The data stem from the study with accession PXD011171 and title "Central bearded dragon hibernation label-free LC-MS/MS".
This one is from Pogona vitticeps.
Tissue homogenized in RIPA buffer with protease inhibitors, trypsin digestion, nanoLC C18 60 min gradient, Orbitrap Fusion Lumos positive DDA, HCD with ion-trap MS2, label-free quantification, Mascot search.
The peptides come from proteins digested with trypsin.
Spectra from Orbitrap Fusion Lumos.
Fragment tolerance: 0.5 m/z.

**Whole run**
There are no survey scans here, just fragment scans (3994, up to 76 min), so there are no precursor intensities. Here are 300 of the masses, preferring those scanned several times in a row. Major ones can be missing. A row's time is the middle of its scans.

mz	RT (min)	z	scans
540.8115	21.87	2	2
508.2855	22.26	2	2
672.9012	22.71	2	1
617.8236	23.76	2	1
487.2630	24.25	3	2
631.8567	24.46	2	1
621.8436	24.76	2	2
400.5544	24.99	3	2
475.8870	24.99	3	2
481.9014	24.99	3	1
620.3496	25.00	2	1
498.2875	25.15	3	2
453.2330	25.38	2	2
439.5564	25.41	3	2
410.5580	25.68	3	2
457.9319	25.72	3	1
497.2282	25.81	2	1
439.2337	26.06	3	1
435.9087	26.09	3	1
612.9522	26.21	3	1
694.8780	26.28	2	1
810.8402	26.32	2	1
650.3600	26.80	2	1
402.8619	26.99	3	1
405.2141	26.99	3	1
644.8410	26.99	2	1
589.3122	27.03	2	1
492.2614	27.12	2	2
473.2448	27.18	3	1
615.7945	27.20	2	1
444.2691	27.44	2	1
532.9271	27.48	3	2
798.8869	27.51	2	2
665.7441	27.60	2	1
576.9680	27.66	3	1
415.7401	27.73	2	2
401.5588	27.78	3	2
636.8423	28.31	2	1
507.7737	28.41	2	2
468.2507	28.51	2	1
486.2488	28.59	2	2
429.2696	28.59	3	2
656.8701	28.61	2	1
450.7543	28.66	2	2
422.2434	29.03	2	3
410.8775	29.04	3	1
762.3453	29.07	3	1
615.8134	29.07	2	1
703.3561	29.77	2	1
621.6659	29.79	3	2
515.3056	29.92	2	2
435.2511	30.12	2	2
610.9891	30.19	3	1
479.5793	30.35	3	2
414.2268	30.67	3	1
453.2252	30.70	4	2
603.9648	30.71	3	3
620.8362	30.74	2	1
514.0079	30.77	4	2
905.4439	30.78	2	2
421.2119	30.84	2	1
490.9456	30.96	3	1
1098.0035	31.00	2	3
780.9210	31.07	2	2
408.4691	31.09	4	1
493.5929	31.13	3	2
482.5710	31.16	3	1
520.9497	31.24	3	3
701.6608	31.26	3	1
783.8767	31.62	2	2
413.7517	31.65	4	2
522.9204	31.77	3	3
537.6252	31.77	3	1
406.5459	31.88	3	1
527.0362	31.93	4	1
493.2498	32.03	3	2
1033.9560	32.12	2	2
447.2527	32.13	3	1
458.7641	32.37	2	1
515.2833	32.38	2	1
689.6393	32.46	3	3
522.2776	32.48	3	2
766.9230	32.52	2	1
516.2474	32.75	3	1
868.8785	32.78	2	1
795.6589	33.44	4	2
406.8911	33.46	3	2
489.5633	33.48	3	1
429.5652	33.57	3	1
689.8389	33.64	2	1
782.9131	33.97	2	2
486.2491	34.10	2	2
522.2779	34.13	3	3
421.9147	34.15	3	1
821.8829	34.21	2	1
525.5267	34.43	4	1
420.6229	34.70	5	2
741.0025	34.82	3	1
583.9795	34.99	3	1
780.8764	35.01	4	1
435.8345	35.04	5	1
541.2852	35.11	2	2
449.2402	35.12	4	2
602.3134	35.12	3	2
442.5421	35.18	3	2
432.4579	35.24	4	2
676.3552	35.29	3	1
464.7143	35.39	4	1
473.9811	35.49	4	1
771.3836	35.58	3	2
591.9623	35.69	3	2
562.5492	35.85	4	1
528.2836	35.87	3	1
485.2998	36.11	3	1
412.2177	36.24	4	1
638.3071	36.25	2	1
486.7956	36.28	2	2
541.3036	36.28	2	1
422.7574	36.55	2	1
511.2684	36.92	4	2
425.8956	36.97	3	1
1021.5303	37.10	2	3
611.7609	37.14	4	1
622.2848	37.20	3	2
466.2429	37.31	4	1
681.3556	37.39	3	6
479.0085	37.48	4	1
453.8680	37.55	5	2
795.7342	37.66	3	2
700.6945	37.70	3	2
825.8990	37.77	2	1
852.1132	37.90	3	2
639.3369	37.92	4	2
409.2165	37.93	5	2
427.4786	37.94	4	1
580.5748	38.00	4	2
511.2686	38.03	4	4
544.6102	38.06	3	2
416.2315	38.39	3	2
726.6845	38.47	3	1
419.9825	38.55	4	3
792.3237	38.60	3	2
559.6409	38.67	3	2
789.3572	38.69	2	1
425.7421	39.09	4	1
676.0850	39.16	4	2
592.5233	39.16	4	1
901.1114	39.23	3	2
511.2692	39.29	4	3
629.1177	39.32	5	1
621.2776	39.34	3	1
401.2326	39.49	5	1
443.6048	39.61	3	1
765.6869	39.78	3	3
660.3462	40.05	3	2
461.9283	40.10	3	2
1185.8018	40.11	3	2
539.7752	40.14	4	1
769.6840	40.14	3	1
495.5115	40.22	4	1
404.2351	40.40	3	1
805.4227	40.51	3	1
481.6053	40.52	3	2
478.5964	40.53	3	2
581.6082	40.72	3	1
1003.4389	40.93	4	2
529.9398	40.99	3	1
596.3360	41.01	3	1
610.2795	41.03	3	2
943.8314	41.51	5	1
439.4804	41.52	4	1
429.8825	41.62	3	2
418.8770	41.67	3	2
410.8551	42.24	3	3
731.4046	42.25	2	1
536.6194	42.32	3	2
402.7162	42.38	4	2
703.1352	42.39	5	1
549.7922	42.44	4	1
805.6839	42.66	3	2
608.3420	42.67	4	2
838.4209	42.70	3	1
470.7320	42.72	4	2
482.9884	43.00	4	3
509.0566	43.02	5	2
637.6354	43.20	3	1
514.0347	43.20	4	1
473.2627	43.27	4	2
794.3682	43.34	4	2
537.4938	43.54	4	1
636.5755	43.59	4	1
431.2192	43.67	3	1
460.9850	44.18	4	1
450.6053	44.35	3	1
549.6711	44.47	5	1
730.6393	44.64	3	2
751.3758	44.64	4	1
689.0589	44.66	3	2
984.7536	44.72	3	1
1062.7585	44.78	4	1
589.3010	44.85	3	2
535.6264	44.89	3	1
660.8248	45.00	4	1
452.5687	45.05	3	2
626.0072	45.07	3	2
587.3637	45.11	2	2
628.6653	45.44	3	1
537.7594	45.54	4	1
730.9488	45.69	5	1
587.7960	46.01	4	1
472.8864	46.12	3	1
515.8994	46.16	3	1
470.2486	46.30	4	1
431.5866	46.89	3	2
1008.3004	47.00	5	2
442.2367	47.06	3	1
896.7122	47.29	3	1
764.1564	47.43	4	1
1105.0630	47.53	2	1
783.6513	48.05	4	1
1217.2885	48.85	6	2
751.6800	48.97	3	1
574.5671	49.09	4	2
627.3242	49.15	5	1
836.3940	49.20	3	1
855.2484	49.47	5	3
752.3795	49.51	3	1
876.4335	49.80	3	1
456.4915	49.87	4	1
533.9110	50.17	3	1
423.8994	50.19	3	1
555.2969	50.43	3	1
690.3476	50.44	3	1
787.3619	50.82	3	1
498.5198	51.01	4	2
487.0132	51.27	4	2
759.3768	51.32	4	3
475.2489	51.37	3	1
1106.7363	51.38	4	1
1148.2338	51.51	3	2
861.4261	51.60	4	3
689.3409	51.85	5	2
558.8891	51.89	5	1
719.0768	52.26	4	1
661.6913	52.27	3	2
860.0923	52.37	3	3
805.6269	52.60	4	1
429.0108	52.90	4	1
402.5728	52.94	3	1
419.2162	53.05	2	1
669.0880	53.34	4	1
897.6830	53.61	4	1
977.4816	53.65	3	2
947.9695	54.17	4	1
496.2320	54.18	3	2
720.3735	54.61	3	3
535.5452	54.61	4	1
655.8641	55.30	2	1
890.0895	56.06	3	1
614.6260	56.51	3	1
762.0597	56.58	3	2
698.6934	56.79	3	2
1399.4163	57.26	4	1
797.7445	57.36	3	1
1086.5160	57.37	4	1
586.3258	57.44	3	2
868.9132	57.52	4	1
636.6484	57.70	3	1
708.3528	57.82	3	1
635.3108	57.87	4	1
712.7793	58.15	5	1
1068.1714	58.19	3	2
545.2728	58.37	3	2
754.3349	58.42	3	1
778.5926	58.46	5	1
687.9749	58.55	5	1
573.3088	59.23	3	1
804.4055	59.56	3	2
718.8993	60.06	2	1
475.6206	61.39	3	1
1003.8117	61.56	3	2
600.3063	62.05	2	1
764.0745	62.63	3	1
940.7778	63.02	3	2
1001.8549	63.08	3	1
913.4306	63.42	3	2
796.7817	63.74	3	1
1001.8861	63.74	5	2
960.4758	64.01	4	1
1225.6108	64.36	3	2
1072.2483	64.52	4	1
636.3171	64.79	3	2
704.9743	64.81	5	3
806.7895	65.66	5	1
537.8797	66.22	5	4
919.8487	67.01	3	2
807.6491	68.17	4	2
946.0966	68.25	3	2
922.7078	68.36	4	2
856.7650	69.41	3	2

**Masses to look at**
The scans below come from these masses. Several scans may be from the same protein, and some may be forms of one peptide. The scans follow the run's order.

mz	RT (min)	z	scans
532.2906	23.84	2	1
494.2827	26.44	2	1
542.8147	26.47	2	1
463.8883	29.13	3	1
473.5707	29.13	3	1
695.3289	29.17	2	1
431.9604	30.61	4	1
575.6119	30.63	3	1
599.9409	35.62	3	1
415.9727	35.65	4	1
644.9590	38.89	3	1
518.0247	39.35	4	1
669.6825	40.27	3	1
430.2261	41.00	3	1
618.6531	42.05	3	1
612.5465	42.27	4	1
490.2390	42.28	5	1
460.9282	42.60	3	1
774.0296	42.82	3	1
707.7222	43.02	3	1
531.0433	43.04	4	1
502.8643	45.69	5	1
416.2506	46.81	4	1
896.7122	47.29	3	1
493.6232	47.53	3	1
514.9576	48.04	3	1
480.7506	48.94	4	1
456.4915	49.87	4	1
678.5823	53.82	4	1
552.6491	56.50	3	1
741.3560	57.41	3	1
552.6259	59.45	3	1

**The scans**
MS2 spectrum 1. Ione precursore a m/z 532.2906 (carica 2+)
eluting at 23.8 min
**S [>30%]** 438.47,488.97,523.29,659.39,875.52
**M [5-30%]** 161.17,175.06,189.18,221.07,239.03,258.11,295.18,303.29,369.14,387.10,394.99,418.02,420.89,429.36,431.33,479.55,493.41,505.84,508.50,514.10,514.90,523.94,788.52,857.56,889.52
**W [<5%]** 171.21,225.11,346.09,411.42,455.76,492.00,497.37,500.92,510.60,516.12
Sequence: unassigned

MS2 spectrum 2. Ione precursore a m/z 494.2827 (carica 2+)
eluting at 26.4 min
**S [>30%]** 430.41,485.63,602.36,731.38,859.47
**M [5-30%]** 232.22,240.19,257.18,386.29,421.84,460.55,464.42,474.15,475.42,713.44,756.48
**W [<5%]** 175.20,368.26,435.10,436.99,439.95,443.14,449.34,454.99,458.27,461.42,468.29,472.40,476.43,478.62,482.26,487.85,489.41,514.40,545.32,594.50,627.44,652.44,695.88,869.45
Sequence: KKEGAIEGR (confident)
Peak labels:
  175.20 y1
  232.22 y2
  240.19 b2-NH3
  257.18 b2
  368.26 b3-H2O
  386.29 b3
  430.41 y8^2+
  443.14 b4
  474.15 y4
  485.63 parent-H2O^2+
  514.40 b5
  545.32 y5
  602.36 y6
  627.44 b6
  713.44 y7-H2O
  731.38 y7
  756.48 b7
  859.47 y8

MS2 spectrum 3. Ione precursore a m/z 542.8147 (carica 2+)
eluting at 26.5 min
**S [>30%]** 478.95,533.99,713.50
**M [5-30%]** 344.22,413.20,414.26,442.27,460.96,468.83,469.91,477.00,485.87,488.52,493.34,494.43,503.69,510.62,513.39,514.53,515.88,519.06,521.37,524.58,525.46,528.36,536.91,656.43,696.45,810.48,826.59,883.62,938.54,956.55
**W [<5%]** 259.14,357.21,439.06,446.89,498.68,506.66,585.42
Sequence: GGSGLGPRKQK (confident)
Peak labels:
  259.14 b4
  344.22 a5
  357.21 y6^2+
  414.26 y7^2+
  442.27 y8^2+
  469.91 b10^2+
  485.87 y9^2+
  514.53 y10^2+
  533.99 parent-H2O^2+
  656.43 y5
  696.45 y6-NH3
  713.50 y6
  810.48 b9
  826.59 y7
  883.62 y8
  938.54 b10

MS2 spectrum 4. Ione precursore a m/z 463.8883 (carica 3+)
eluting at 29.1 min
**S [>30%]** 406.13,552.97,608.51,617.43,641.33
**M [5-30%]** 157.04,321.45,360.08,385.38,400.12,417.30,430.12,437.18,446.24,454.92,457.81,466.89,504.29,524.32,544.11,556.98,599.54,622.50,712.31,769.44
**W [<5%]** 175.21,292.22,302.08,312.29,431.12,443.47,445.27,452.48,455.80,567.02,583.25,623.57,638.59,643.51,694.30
Sequence: GVEGDYKHSGGQR (confident)
Peak labels:
  157.04 b2
  175.21 y1
  321.45 y6^2+
  360.08 y3
  385.38 y7^2+
  400.12 y4-NH3 or b12-H2O^3+
  406.13 b12^3+
  417.30 y4
  466.89 y8^2+
  504.29 y5
  524.32 y9^2+
  552.97 y10^2+
  599.54 b12-H2O^2+
  608.51 b12^2+
  617.43 y11^2+
  641.33 y6
  769.44 y7

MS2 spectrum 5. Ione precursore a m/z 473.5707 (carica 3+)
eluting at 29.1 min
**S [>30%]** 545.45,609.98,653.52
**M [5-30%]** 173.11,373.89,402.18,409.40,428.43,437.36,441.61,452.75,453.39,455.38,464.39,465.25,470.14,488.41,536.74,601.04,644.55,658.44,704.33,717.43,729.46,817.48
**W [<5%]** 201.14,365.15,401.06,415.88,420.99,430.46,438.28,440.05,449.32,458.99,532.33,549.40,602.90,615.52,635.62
Sequence: LSENASAPSRGSSR (confident)
Peak labels:
  173.11 a2
  201.14 b2
  373.89 y7^2+
  409.40 y8^2+
  452.75 y9^2+
  488.41 y10^2+
  545.45 y11^2+
  601.04 y12-H2O^2+
  609.98 y12^2+
  644.55 y13-H2O^2+
  653.52 y13^2+
  817.48 y8

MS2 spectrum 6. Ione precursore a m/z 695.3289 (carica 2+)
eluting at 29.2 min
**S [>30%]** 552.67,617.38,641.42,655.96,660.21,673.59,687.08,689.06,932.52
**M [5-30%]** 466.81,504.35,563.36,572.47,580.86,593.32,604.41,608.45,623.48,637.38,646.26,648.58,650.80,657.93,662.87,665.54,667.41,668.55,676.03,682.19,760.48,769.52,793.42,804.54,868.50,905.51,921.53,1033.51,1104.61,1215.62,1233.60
Same neutral mass as scan 4, in a different charge state and at about the same time. The peaks in common include that scan's y5, y6, y7, y8^2+, y10^2+ and y11^2+.
Sequence: GVEGDYKHSGGQR (confident)
Peak labels:
  466.81 y8^2+
  504.35 y5
  552.67 y10^2+
  593.32 a6
  608.45 b12^2+ or y11-H2O^2+
  617.38 y11^2+
  641.42 y6
  769.52 y7
  868.50 b8-H2O
  932.52 y8
  1104.61 y10
  1215.62 b12
  1233.60 y11

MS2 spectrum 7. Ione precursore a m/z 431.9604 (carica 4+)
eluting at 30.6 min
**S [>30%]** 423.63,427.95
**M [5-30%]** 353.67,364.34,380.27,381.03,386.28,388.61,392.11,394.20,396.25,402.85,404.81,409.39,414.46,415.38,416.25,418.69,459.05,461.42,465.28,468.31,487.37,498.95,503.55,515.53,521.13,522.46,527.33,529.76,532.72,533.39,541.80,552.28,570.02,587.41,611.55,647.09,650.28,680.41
Sequence: C(cam)GSKAYHLQKSTC(cam)GK (confident)
Peak labels:
  364.34 y3
  402.85 b7^2+
  404.81 y7^2+
  427.95 parent-H2O^4+
  461.42 y8^2+
  465.28 y4
  529.76 y9^2+
  552.28 y5
  587.41 b10^2+
  611.55 y10^2+
  647.09 y11^2+
  650.28 b6-NH3
  680.41 y6

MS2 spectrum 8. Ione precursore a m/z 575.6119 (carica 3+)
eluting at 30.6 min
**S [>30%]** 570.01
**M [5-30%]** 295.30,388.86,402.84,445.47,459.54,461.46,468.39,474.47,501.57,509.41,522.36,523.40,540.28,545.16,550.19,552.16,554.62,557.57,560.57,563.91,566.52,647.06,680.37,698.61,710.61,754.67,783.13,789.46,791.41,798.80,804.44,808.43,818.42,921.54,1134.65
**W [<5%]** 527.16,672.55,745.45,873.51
The same neutral mass as scan 7, at another charge and at about the same time. The peaks in common include that scan's b7^2+, y5, y6, y8^2+ and y11^2+.
Sequence: C(cam)GSKAYHLQKSTC(cam)GK (confident)
Peak labels:
  402.84 b7^2+
  459.54 b8^2+
  461.46 y8^2+
  474.47 y12^3+
  522.36 y14^3+
  523.40 b9^2+
  552.16 y5
  570.01 parent-H2O^3+
  647.06 y11^2+
  672.55 b12-H2O^2+
  680.37 y6
  745.45 y13-H2O^2+
  754.67 y13^2+
  783.13 y14^2+
  791.41 y7-NH3
  804.44 b7
  808.43 y7
  921.54 y8

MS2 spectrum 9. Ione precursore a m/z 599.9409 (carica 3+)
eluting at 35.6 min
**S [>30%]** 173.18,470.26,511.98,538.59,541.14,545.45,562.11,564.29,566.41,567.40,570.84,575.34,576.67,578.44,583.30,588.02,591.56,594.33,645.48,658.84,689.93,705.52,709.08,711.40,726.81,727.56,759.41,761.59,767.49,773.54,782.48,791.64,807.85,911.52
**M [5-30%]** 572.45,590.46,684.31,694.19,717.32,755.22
Sequence: SENKNEGQEAQLYC(cam)K (confident)
Peak labels:
  470.26 y3
  583.30 y4
  594.33 parent-H2O^3+
  684.31 b6-H2O
  711.40 y5
  759.41 b7
  782.48 y6
  791.64 y13^2+
  911.52 y7

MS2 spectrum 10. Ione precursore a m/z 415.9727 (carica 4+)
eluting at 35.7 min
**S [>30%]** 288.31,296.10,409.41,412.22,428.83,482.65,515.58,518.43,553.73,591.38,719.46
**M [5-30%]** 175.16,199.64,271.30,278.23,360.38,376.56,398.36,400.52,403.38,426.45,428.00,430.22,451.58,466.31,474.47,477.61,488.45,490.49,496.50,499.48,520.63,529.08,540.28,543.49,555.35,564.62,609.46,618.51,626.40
Sequence: TKPVEAANMKTSDIR (confident)
Peak labels:
  175.16 y1
  288.31 y2
  360.38 y6^2+
  398.36 a4
  403.38 y3
  482.65 y8^2+
  518.43 y9^2+
  553.73 y10^2+
  555.35 b5
  591.38 y5
  609.46 y11-H2O^2+ or b6-NH3
  618.51 y11^2+
  626.40 b6
  719.46 y6

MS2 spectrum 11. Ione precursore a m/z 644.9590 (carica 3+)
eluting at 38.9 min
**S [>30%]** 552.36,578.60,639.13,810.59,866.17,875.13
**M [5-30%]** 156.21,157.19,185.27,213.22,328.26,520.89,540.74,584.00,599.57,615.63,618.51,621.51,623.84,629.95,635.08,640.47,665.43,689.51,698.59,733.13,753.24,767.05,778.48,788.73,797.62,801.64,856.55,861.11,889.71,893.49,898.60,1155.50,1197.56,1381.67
Sequence: ALESHC(cam)RADDLISHDGH (confident)
Peak labels:
  156.21 y1
  157.19 a2
  185.27 b2
  213.22 y2
  328.26 y3
  520.89 b9^2+
  552.36 y5
  578.60 b10^2+
  584.00 y15^3+
  618.51 y11^2+
  621.51 y16^3+
  635.08 b11^2+
  639.13 parent-H2O^3+
  665.43 y6
  689.51 y12-H2O^2+
  698.59 y12^2+
  767.05 y13^2+
  778.48 y7
  801.64 y14-H2O^2+
  810.59 y14^2+
  861.11 b15^2+
  866.17 y15-H2O^2+
  875.13 y15^2+
  889.71 b16^2+
  893.49 y8
  1155.50 b10
  1381.67 b12

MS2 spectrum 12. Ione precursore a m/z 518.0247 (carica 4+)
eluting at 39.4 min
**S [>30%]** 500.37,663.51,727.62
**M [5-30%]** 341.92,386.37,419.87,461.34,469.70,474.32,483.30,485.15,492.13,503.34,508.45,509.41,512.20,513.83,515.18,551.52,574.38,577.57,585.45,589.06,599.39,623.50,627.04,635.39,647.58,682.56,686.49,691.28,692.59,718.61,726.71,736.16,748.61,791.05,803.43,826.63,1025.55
Sequence: SKSASLNDLKPQNSVNGGPR (confident)
Peak labels:
  386.37 y4
  461.34 b5
  483.30 y5-NH3
  500.37 y5
  574.38 b6
  577.57 y11^2+
  599.39 y6
  635.39 b12^2+
  686.49 y7
  692.59 b13^2+
  736.16 b14^2+
  748.61 y14^2+
  803.43 b8
  1025.55 y10

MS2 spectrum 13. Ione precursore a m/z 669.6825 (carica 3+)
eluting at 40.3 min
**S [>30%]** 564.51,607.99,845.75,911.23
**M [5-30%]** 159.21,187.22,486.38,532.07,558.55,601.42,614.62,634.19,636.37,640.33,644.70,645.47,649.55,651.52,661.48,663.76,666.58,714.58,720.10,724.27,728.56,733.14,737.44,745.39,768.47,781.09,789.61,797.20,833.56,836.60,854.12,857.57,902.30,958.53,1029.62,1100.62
Sequence: SVMPKNSYAATENKTLPR (confident)
Peak labels:
  159.21 a2
  187.22 b2
  486.38 y4
  532.07 y14^3+
  607.99 y16^3+
  640.33 b12^2+ or b6-NH3
  663.76 parent-H2O^3+
  728.56 y6
  733.14 y13^2+
  797.20 y14^2+
  836.60 y15-H2O^2+
  845.75 y15^2+
  857.57 y7
  902.30 y16-H2O^2+
  911.23 y16^2+
  958.53 y8
  1029.62 y9
  1100.62 y10

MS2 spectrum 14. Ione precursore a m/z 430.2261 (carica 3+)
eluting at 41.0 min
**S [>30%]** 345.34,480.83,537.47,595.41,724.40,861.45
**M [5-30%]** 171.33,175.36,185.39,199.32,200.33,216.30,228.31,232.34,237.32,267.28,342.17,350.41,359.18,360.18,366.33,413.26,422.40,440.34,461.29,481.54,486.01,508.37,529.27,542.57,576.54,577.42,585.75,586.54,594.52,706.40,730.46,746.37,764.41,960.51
Sequence: TNIVHESYIGR (confident)
Peak labels:
  216.30 b2
  232.34 y2
  345.34 y3
  422.40 y7-H2O^2+
  480.83 y8^2+
  508.37 y4
  529.27 b9^2+
  537.47 y9^2+
  577.42 y5-H2O
  594.52 y10^2+
  595.41 y5
  706.40 y6-H2O
  724.40 y6
  764.41 b7-NH3
  861.45 y7
  960.51 y8

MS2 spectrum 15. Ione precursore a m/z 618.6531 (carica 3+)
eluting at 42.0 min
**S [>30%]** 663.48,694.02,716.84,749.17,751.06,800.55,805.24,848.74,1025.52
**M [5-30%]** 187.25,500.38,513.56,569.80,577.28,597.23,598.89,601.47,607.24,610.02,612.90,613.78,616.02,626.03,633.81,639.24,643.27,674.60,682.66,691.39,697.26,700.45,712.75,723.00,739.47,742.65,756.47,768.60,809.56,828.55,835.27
Relative to scan 12, this peptide measures about 215.13 Da lighter. Shared peaks include scan 12's y5, y10 and y11^2+.
Sequence: SASLNDLKPQNSVNGGPR (confident)
Peak labels:
  500.38 y5
  513.56 y10^2+
  577.28 y11^2+
  612.90 parent-H2O^3+
  633.81 y12^2+
  691.39 y13^2+
  739.47 y14-H2O^2+
  800.55 y8
  805.24 y15^2+
  848.74 y16^2+
  1025.52 y10

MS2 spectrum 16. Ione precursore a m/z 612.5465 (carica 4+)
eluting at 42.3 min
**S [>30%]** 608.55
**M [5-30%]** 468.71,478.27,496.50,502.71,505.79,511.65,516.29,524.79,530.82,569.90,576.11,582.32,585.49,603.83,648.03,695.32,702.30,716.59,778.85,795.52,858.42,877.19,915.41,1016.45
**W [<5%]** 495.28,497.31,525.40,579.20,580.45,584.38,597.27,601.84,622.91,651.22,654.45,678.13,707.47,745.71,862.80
Sequence: EGNVRVSRELPGHTGYLSC(cam)C(cam)R (probable)
Peak labels:
  478.27 b13^3+ or y3-NH3
  495.28 y3
  530.82 b15^3+
  582.32 y4
  648.03 b12^2+
  654.45 y11^2+
  695.32 y5
  716.59 b13^2+ or y18^3+
  795.52 b15^2+
  858.42 y6
  877.19 b16^2+
  915.41 y7
  1016.45 y8

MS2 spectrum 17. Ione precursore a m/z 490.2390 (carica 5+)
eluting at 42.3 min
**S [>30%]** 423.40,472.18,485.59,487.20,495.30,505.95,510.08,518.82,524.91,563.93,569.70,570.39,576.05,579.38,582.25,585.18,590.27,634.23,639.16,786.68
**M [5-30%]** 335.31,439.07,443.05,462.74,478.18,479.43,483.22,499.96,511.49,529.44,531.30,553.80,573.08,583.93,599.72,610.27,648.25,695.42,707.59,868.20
The same neutral mass as scan 16, at another charge and at about the same time. Recurring here: that scan's b12^2+, y3, y4 and y5.
Sequence: EGNVRVSRELPGHTGYLSC(cam)C(cam)R (probable)
Peak labels:
  335.31 y2
  478.18 y3-NH3 or b13^3+
  495.30 y3
  569.70 y14^3+
  582.25 y4
  585.18 b16^3+
  648.25 b12^2+
  695.42 y5
  707.59 b13-H2O^2+
  868.20 b16-H2O^2+

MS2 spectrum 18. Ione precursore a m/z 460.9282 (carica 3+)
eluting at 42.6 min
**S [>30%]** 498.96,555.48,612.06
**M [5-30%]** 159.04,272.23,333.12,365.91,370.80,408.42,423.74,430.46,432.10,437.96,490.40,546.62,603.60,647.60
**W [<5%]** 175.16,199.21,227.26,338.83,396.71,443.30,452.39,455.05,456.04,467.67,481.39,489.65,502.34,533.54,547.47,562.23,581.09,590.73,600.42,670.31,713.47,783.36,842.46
Sequence: SALLHEIQRGTR (confident)
Peak labels:
  159.04 b2
  175.16 y1
  272.23 b3
  333.12 y3
  365.91 y6^2+
  370.80 y9^3+
  408.42 y10^3+
  430.46 y7^2+
  432.10 y11^3+
  498.96 y8^2+
  555.48 y9^2+
  600.42 y5-NH3
  612.06 y10^2+
  647.60 y11^2+

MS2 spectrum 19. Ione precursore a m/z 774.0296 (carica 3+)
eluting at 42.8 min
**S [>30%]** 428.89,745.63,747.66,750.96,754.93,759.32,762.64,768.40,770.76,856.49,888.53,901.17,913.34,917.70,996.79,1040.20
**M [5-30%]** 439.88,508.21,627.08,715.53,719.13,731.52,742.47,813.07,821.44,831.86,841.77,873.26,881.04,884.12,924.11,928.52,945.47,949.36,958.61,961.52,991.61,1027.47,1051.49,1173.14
Sequence: QIYDPKYC(cam)PQGNPGEAANAAR (probable)
Peak labels:
  428.89 y9^2+
  627.08 y13^2+
  731.52 y20^3+
  745.63 b6
  759.32 y8
  768.40 parent-H2O^3+
  856.49 y9
  901.17 y17^2+
  945.47 b17^2+
  958.61 y18^2+
  1027.47 y11
  1040.20 y19^2+
  1051.49 b8-NH3

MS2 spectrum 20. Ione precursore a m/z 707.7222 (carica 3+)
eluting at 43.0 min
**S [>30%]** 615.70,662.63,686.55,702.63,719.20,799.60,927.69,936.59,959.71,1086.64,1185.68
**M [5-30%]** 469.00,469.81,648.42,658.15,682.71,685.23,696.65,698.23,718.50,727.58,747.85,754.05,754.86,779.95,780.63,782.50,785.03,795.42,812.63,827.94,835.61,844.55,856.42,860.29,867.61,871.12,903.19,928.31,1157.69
Sequence: AIVRSSLSGSQVHLAGAAGSPR (probable)
Peak labels:
  469.00 y10^2+
  686.55 y8
  698.23 y15^2+
  718.50 b14^2+
  727.58 b7
  754.05 b15^2+
  754.86 y16^2+
  782.50 b16^2+ or y9-NH3
  799.60 y9
  844.55 b18-H2O^2+
  936.59 y10
  1086.64 b11
  1185.68 b12

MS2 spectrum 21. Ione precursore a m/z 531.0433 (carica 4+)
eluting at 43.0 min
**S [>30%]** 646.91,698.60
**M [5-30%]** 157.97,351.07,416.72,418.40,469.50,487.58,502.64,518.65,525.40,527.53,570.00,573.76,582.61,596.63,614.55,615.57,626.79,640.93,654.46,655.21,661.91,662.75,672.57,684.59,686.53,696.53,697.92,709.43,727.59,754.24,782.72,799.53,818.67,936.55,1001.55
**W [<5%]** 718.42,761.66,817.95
The same neutral mass as scan 20, in a different charge state and at about the same time. Shared peaks include that scan's b7, b15^2+, y8, y9, y10 and y15^2+.
Sequence: AIVRSSLSGSQVHLAGAAGSPR (confident)
Peak labels:
  487.58 y5
  518.65 y11^2+
  527.53 b5
  582.61 y12^2+
  596.63 b6-H2O
  614.55 b6
  654.46 y14^2+
  661.91 b13^2+
  686.53 y8
  697.92 y15^2+
  727.59 b7
  754.24 b15^2+
  782.72 b16^2+
  799.53 y9
  936.55 y10

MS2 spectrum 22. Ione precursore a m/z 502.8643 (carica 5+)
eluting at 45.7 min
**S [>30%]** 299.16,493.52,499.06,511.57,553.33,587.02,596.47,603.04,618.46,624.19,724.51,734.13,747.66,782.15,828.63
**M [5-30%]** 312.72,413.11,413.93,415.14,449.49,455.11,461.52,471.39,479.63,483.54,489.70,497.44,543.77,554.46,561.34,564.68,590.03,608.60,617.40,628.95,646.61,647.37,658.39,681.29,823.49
Sequence: LRPGSIETYDQEKAVVQFHHR (confident)
Peak labels:
  449.49 y3
  497.44 y8^2+
  499.06 y12^3+
  511.57 b5
  553.33 y13^3+
  587.02 y14^3+
  596.47 y4
  724.51 y5
  734.13 b19^3+
  747.66 y12^2+
  823.49 y6

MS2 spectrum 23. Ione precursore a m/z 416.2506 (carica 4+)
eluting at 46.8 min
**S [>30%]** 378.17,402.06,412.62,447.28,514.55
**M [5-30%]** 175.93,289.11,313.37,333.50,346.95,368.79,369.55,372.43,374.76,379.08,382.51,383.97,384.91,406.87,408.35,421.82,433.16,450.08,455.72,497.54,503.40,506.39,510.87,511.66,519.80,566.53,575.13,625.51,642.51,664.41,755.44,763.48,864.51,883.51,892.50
Sequence: HQRLEVEKQLLIR (confident)
Peak labels:
  382.51 b6^2+
  510.87 b8^2+
  514.55 y4
  575.13 b9^2+
  642.51 y5
  664.41 b5
  763.48 b6
  864.51 a7
  892.50 b7

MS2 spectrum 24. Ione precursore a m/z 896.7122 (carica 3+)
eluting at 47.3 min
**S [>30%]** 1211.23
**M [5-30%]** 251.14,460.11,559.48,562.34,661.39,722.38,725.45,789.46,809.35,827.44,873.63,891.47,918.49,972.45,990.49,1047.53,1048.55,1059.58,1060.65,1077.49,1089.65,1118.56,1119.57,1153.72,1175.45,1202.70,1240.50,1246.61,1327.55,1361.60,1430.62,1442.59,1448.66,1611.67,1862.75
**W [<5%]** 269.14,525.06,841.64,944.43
Sequence: REEFVQEEAQDSYSYKEGEDYS (confident)
Peak labels:
  251.14 y2-H2O
  460.11 b7^2+
  562.34 b4
  661.39 b5
  789.46 b6
  809.35 y7-H2O
  827.44 y7
  918.49 b7
  972.45 y8-H2O
  990.49 y8
  1047.53 b8
  1048.55 b8 M+1
  1059.58 y9-H2O
  1077.49 y9
  1118.56 b9
  1119.57 b9 M+1
  1240.50 y10
  1246.61 b10
  1327.55 y11
  1361.60 b11
  1430.62 b12-H2O
  1442.59 y12
  1448.66 b12
  1611.67 b13

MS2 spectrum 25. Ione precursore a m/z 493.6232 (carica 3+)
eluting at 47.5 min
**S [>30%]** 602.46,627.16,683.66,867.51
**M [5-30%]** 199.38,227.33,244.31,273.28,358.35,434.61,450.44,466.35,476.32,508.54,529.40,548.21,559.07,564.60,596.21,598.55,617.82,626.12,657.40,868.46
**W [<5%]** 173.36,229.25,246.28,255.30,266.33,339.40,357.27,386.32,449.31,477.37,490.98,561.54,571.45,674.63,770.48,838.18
Sequence: IIGTNLPLKPC(cam)PR (confident)
Peak labels:
  199.38 a2
  227.33 b2
  255.30 y2-NH3
  266.33 b3-H2O
  434.61 y7^2+
  490.98 y8^2+
  529.40 y4
  598.55 y10^2+
  627.16 y11^2+
  657.40 y5
  683.66 y12^2+
  770.48 y6
  867.51 y7
  868.46 y7 M+1

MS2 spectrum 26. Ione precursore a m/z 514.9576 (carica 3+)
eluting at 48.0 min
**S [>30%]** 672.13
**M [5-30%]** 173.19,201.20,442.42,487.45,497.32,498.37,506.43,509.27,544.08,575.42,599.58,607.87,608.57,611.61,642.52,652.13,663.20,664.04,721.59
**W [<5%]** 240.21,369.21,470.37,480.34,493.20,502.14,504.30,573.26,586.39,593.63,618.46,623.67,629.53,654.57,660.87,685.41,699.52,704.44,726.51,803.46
Sequence: TVQQLRIEASIER (confident)
Peak labels:
  173.19 a2
  201.20 b2
  442.42 y11-H2O^3+
  504.30 y4
  544.08 y9^2+
  575.42 y5
  607.87 y10^2+
  663.20 y11-H2O^2+ or y11-NH3^2+
  672.13 y11^2+
  704.44 y6
  721.59 y12^2+
  726.51 b6

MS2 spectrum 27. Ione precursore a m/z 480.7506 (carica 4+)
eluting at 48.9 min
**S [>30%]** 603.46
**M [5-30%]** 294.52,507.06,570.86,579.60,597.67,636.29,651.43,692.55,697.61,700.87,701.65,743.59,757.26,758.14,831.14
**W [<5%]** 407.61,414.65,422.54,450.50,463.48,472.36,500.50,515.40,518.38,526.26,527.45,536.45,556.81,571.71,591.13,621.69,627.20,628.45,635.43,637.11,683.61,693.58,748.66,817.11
Sequence: IARADTLRDQEDEIFK (confident)
Peak labels:
  507.06 b9^2+
  518.38 y4-H2O
  527.45 b5
  536.45 y4
  570.86 b10^2+
  579.60 y14^3+
  603.46 y15^3+
  628.45 b6
  635.43 b11^2+
  651.43 y5
  697.61 y11^2+
  757.26 b13^2+

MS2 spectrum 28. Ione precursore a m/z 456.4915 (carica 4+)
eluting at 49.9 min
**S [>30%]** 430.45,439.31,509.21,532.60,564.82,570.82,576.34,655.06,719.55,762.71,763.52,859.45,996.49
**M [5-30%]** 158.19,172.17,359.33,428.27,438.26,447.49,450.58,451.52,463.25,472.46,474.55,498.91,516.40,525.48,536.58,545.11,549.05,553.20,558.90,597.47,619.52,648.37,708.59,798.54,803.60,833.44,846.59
Sequence: INASEALKHPWIC(cam)QR (confident)
Peak labels:
  158.19 y1-NH3
  430.45 y6^2+
  463.25 y3
  498.91 y7^2+
  509.21 y12^3+
  532.60 y13^3+
  570.82 y14^3+
  576.34 y4
  619.52 y9^2+
  655.06 y10^2+
  719.55 y11^2+
  762.71 y12^2+
  798.54 y13^2+
  846.59 y14-H2O^2+
  859.45 y6
  996.49 y7

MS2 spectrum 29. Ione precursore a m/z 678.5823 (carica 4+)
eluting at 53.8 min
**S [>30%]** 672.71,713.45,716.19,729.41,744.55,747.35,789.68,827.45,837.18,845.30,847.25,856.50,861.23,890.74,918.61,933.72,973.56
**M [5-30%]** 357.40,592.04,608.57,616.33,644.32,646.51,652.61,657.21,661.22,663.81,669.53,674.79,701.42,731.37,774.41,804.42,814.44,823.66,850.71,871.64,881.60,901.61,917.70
Sequence: GSPRDMSNSSDFSQELTKPLVYPR (confident)
Peak labels:
  608.57 y10^2+
  616.33 a6
  644.32 b6
  661.22 y17^3+
  716.19 y12^2+
  731.37 b7
  744.55 y6
  789.68 y13^2+
  804.42 b15-H2O^2+
  814.44 b22^3+
  845.30 b8
  847.25 y14^2+
  856.50 y22^3+
  881.60 y15-H2O^2+
  890.74 y15^2+
  973.56 y8

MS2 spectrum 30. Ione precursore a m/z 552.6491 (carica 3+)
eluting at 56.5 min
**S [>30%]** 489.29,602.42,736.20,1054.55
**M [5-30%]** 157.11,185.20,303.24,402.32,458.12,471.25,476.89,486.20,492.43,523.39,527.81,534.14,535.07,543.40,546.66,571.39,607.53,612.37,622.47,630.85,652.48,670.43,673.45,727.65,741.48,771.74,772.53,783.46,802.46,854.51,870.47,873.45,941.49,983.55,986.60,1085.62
Sequence: LAEEKVLAEAISVGAR (confident)
Peak labels:
  157.11 a2 or y1-H2O
  185.20 b2
  303.24 y3
  402.32 y4
  471.25 y5-H2O
  489.29 y5
  492.43 b9^2+
  527.81 b10^2+
  543.40 y11^2+
  546.66 parent-H2O^3+
  571.39 b5
  602.42 y6
  607.53 y12^2+
  652.48 b6-H2O
  670.43 b6
  673.45 y7
  727.65 y14-H2O^2+
  736.20 y14^2+
  741.48 b15^2+
  783.46 b7
  802.46 y8
  854.51 b8
  873.45 y9
  983.55 b9
  986.60 y10
  1054.55 b10
  1085.62 y11

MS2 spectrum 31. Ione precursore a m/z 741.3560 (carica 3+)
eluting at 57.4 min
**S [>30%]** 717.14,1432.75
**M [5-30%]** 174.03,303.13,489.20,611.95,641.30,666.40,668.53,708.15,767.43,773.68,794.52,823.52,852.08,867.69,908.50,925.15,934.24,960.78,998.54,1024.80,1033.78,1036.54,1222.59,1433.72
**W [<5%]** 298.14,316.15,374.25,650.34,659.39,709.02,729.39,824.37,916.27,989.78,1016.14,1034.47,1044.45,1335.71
Sequence: (ac)-MEADSTIPIWQNKPYGSSR (confident)
Peak labels:
  174.03 b1
  303.13 b2
  374.25 b3
  489.20 b4
  611.95 y10^2+
  666.40 y6
  668.53 y11^2+
  717.14 y12^2+
  773.68 y13^2+
  794.52 y7
  867.69 y15^2+
  908.50 y8
  925.15 y16^2+
  960.78 y17^2+
  1036.54 y9
  1222.59 y10
  1335.71 y11
  1432.75 y12
  1433.72 y12 M+1

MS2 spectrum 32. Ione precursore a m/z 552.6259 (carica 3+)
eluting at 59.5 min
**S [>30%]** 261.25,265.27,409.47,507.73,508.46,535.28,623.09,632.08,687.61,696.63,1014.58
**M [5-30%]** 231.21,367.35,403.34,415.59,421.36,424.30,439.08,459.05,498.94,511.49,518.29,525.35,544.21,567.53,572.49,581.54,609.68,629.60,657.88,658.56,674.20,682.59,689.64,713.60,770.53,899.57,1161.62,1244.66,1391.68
Sequence: KRLISSVDDFTEFV (probable)
Peak labels:
  265.27 y2
  498.94 b9-H2O^2+
  507.73 b9^2+
  511.49 b4
  572.49 b10-H2O^2+
  581.54 b10^2+
  623.09 b11-H2O^2+
  632.08 b11^2+
  687.61 b12-H2O^2+
  696.63 b12^2+
  899.57 b8
  1014.58 b9
  1161.62 b10
  1244.66 b11-H2O
  1391.68 b12

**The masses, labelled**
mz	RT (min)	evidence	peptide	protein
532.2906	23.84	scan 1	unknown	-
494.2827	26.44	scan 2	KKEGAIEGR	EIF3C
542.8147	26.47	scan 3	GGSGLGPRKQK	EIF4H
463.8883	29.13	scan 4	GVEGDYKHSGGQR	CHGB
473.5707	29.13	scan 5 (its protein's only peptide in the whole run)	LSENASAPSRGSSR	DUT (rests on one peptide)
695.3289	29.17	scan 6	GVEGDYKHSGGQR	CHGB
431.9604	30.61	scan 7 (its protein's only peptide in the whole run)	C(cam)GSKAYHLQKSTC(cam)GK	RPL37 (rests on one peptide)
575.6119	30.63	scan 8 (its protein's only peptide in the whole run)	C(cam)GSKAYHLQKSTC(cam)GK	RPL37 (rests on one peptide)
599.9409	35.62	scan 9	SENKNEGQEAQLYC(cam)K	NPTN
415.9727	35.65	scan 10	TKPVEAANMKTSDIR	CTTN
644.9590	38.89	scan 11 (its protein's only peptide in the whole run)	ALESHC(cam)RADDLISHDGH	PPP2R5C (rests on one peptide)
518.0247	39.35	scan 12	SKSASLNDLKPQNSVNGGPR	PRRT2
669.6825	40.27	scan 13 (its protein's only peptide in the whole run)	SVMPKNSYAATENKTLPR	BAIAP2 (rests on one peptide)
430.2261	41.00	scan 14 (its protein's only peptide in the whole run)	TNIVHESYIGR	MAG (rests on one peptide)
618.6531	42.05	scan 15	SASLNDLKPQNSVNGGPR	PRRT2
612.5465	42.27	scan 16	EGNVRVSRELPGHTGYLSC(cam)C(cam)R	GNB4
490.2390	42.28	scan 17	EGNVRVSRELPGHTGYLSC(cam)C(cam)R	GNB4
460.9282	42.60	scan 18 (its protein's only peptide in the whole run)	SALLHEIQRGTR	WIPF3 (rests on one peptide)
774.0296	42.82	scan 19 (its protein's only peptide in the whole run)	QIYDPKYC(cam)PQGNPGEAANAAR	CNN2 (rests on one peptide)
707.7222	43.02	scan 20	AIVRSSLSGSQVHLAGAAGSPR	PRRT2
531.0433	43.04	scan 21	AIVRSSLSGSQVHLAGAAGSPR	PRRT2
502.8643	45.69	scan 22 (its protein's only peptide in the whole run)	LRPGSIETYDQEKAVVQFHHR	DUSP23 (rests on one peptide)
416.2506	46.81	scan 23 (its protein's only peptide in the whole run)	HQRLEVEKQLLIR	CCDC127 (rests on one peptide)
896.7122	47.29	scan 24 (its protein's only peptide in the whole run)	REEFVQEEAQDSYSYKEGEDYS	SLC17A6 (rests on one peptide)
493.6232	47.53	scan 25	IIGTNLPLKPC(cam)PR	MTFR1L
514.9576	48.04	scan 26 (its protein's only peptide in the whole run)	TVQQLRIEASIER	GNG12 (rests on one peptide)
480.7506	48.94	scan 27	IARADTLRDQEDEIFK	LYSMD1
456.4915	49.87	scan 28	INASEALKHPWIC(cam)QR	a variant or close relative of CAMK2A
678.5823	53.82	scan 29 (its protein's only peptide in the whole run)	GSPRDMSNSSDFSQELTKPLVYPR	MAP1S (rests on one peptide)
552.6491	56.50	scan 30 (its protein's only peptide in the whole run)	LAEEKVLAEAISVGAR	TBCB (rests on one peptide)
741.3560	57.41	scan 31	(ac)-MEADSTIPIWQNKPYGSSR	MTFR1L
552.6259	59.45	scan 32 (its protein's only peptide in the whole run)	KRLISSVDDFTEFV	TSC2 (rests on one peptide)

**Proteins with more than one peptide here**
- Scans 12, 15, 20 and 21: 3 peptides of Proline-rich transmembrane protein 2 isoform X1 (PRRT2, A0A6J0U1L7). These scans cover residues 177-218 of its 314 residues.
- Scans 25 and 31: 2 peptides of Mitochondrial fission regulator (MTFR1L, A0ABM5ETG7). These scans cover residues 1-19 and 24-36 of its 286 residues.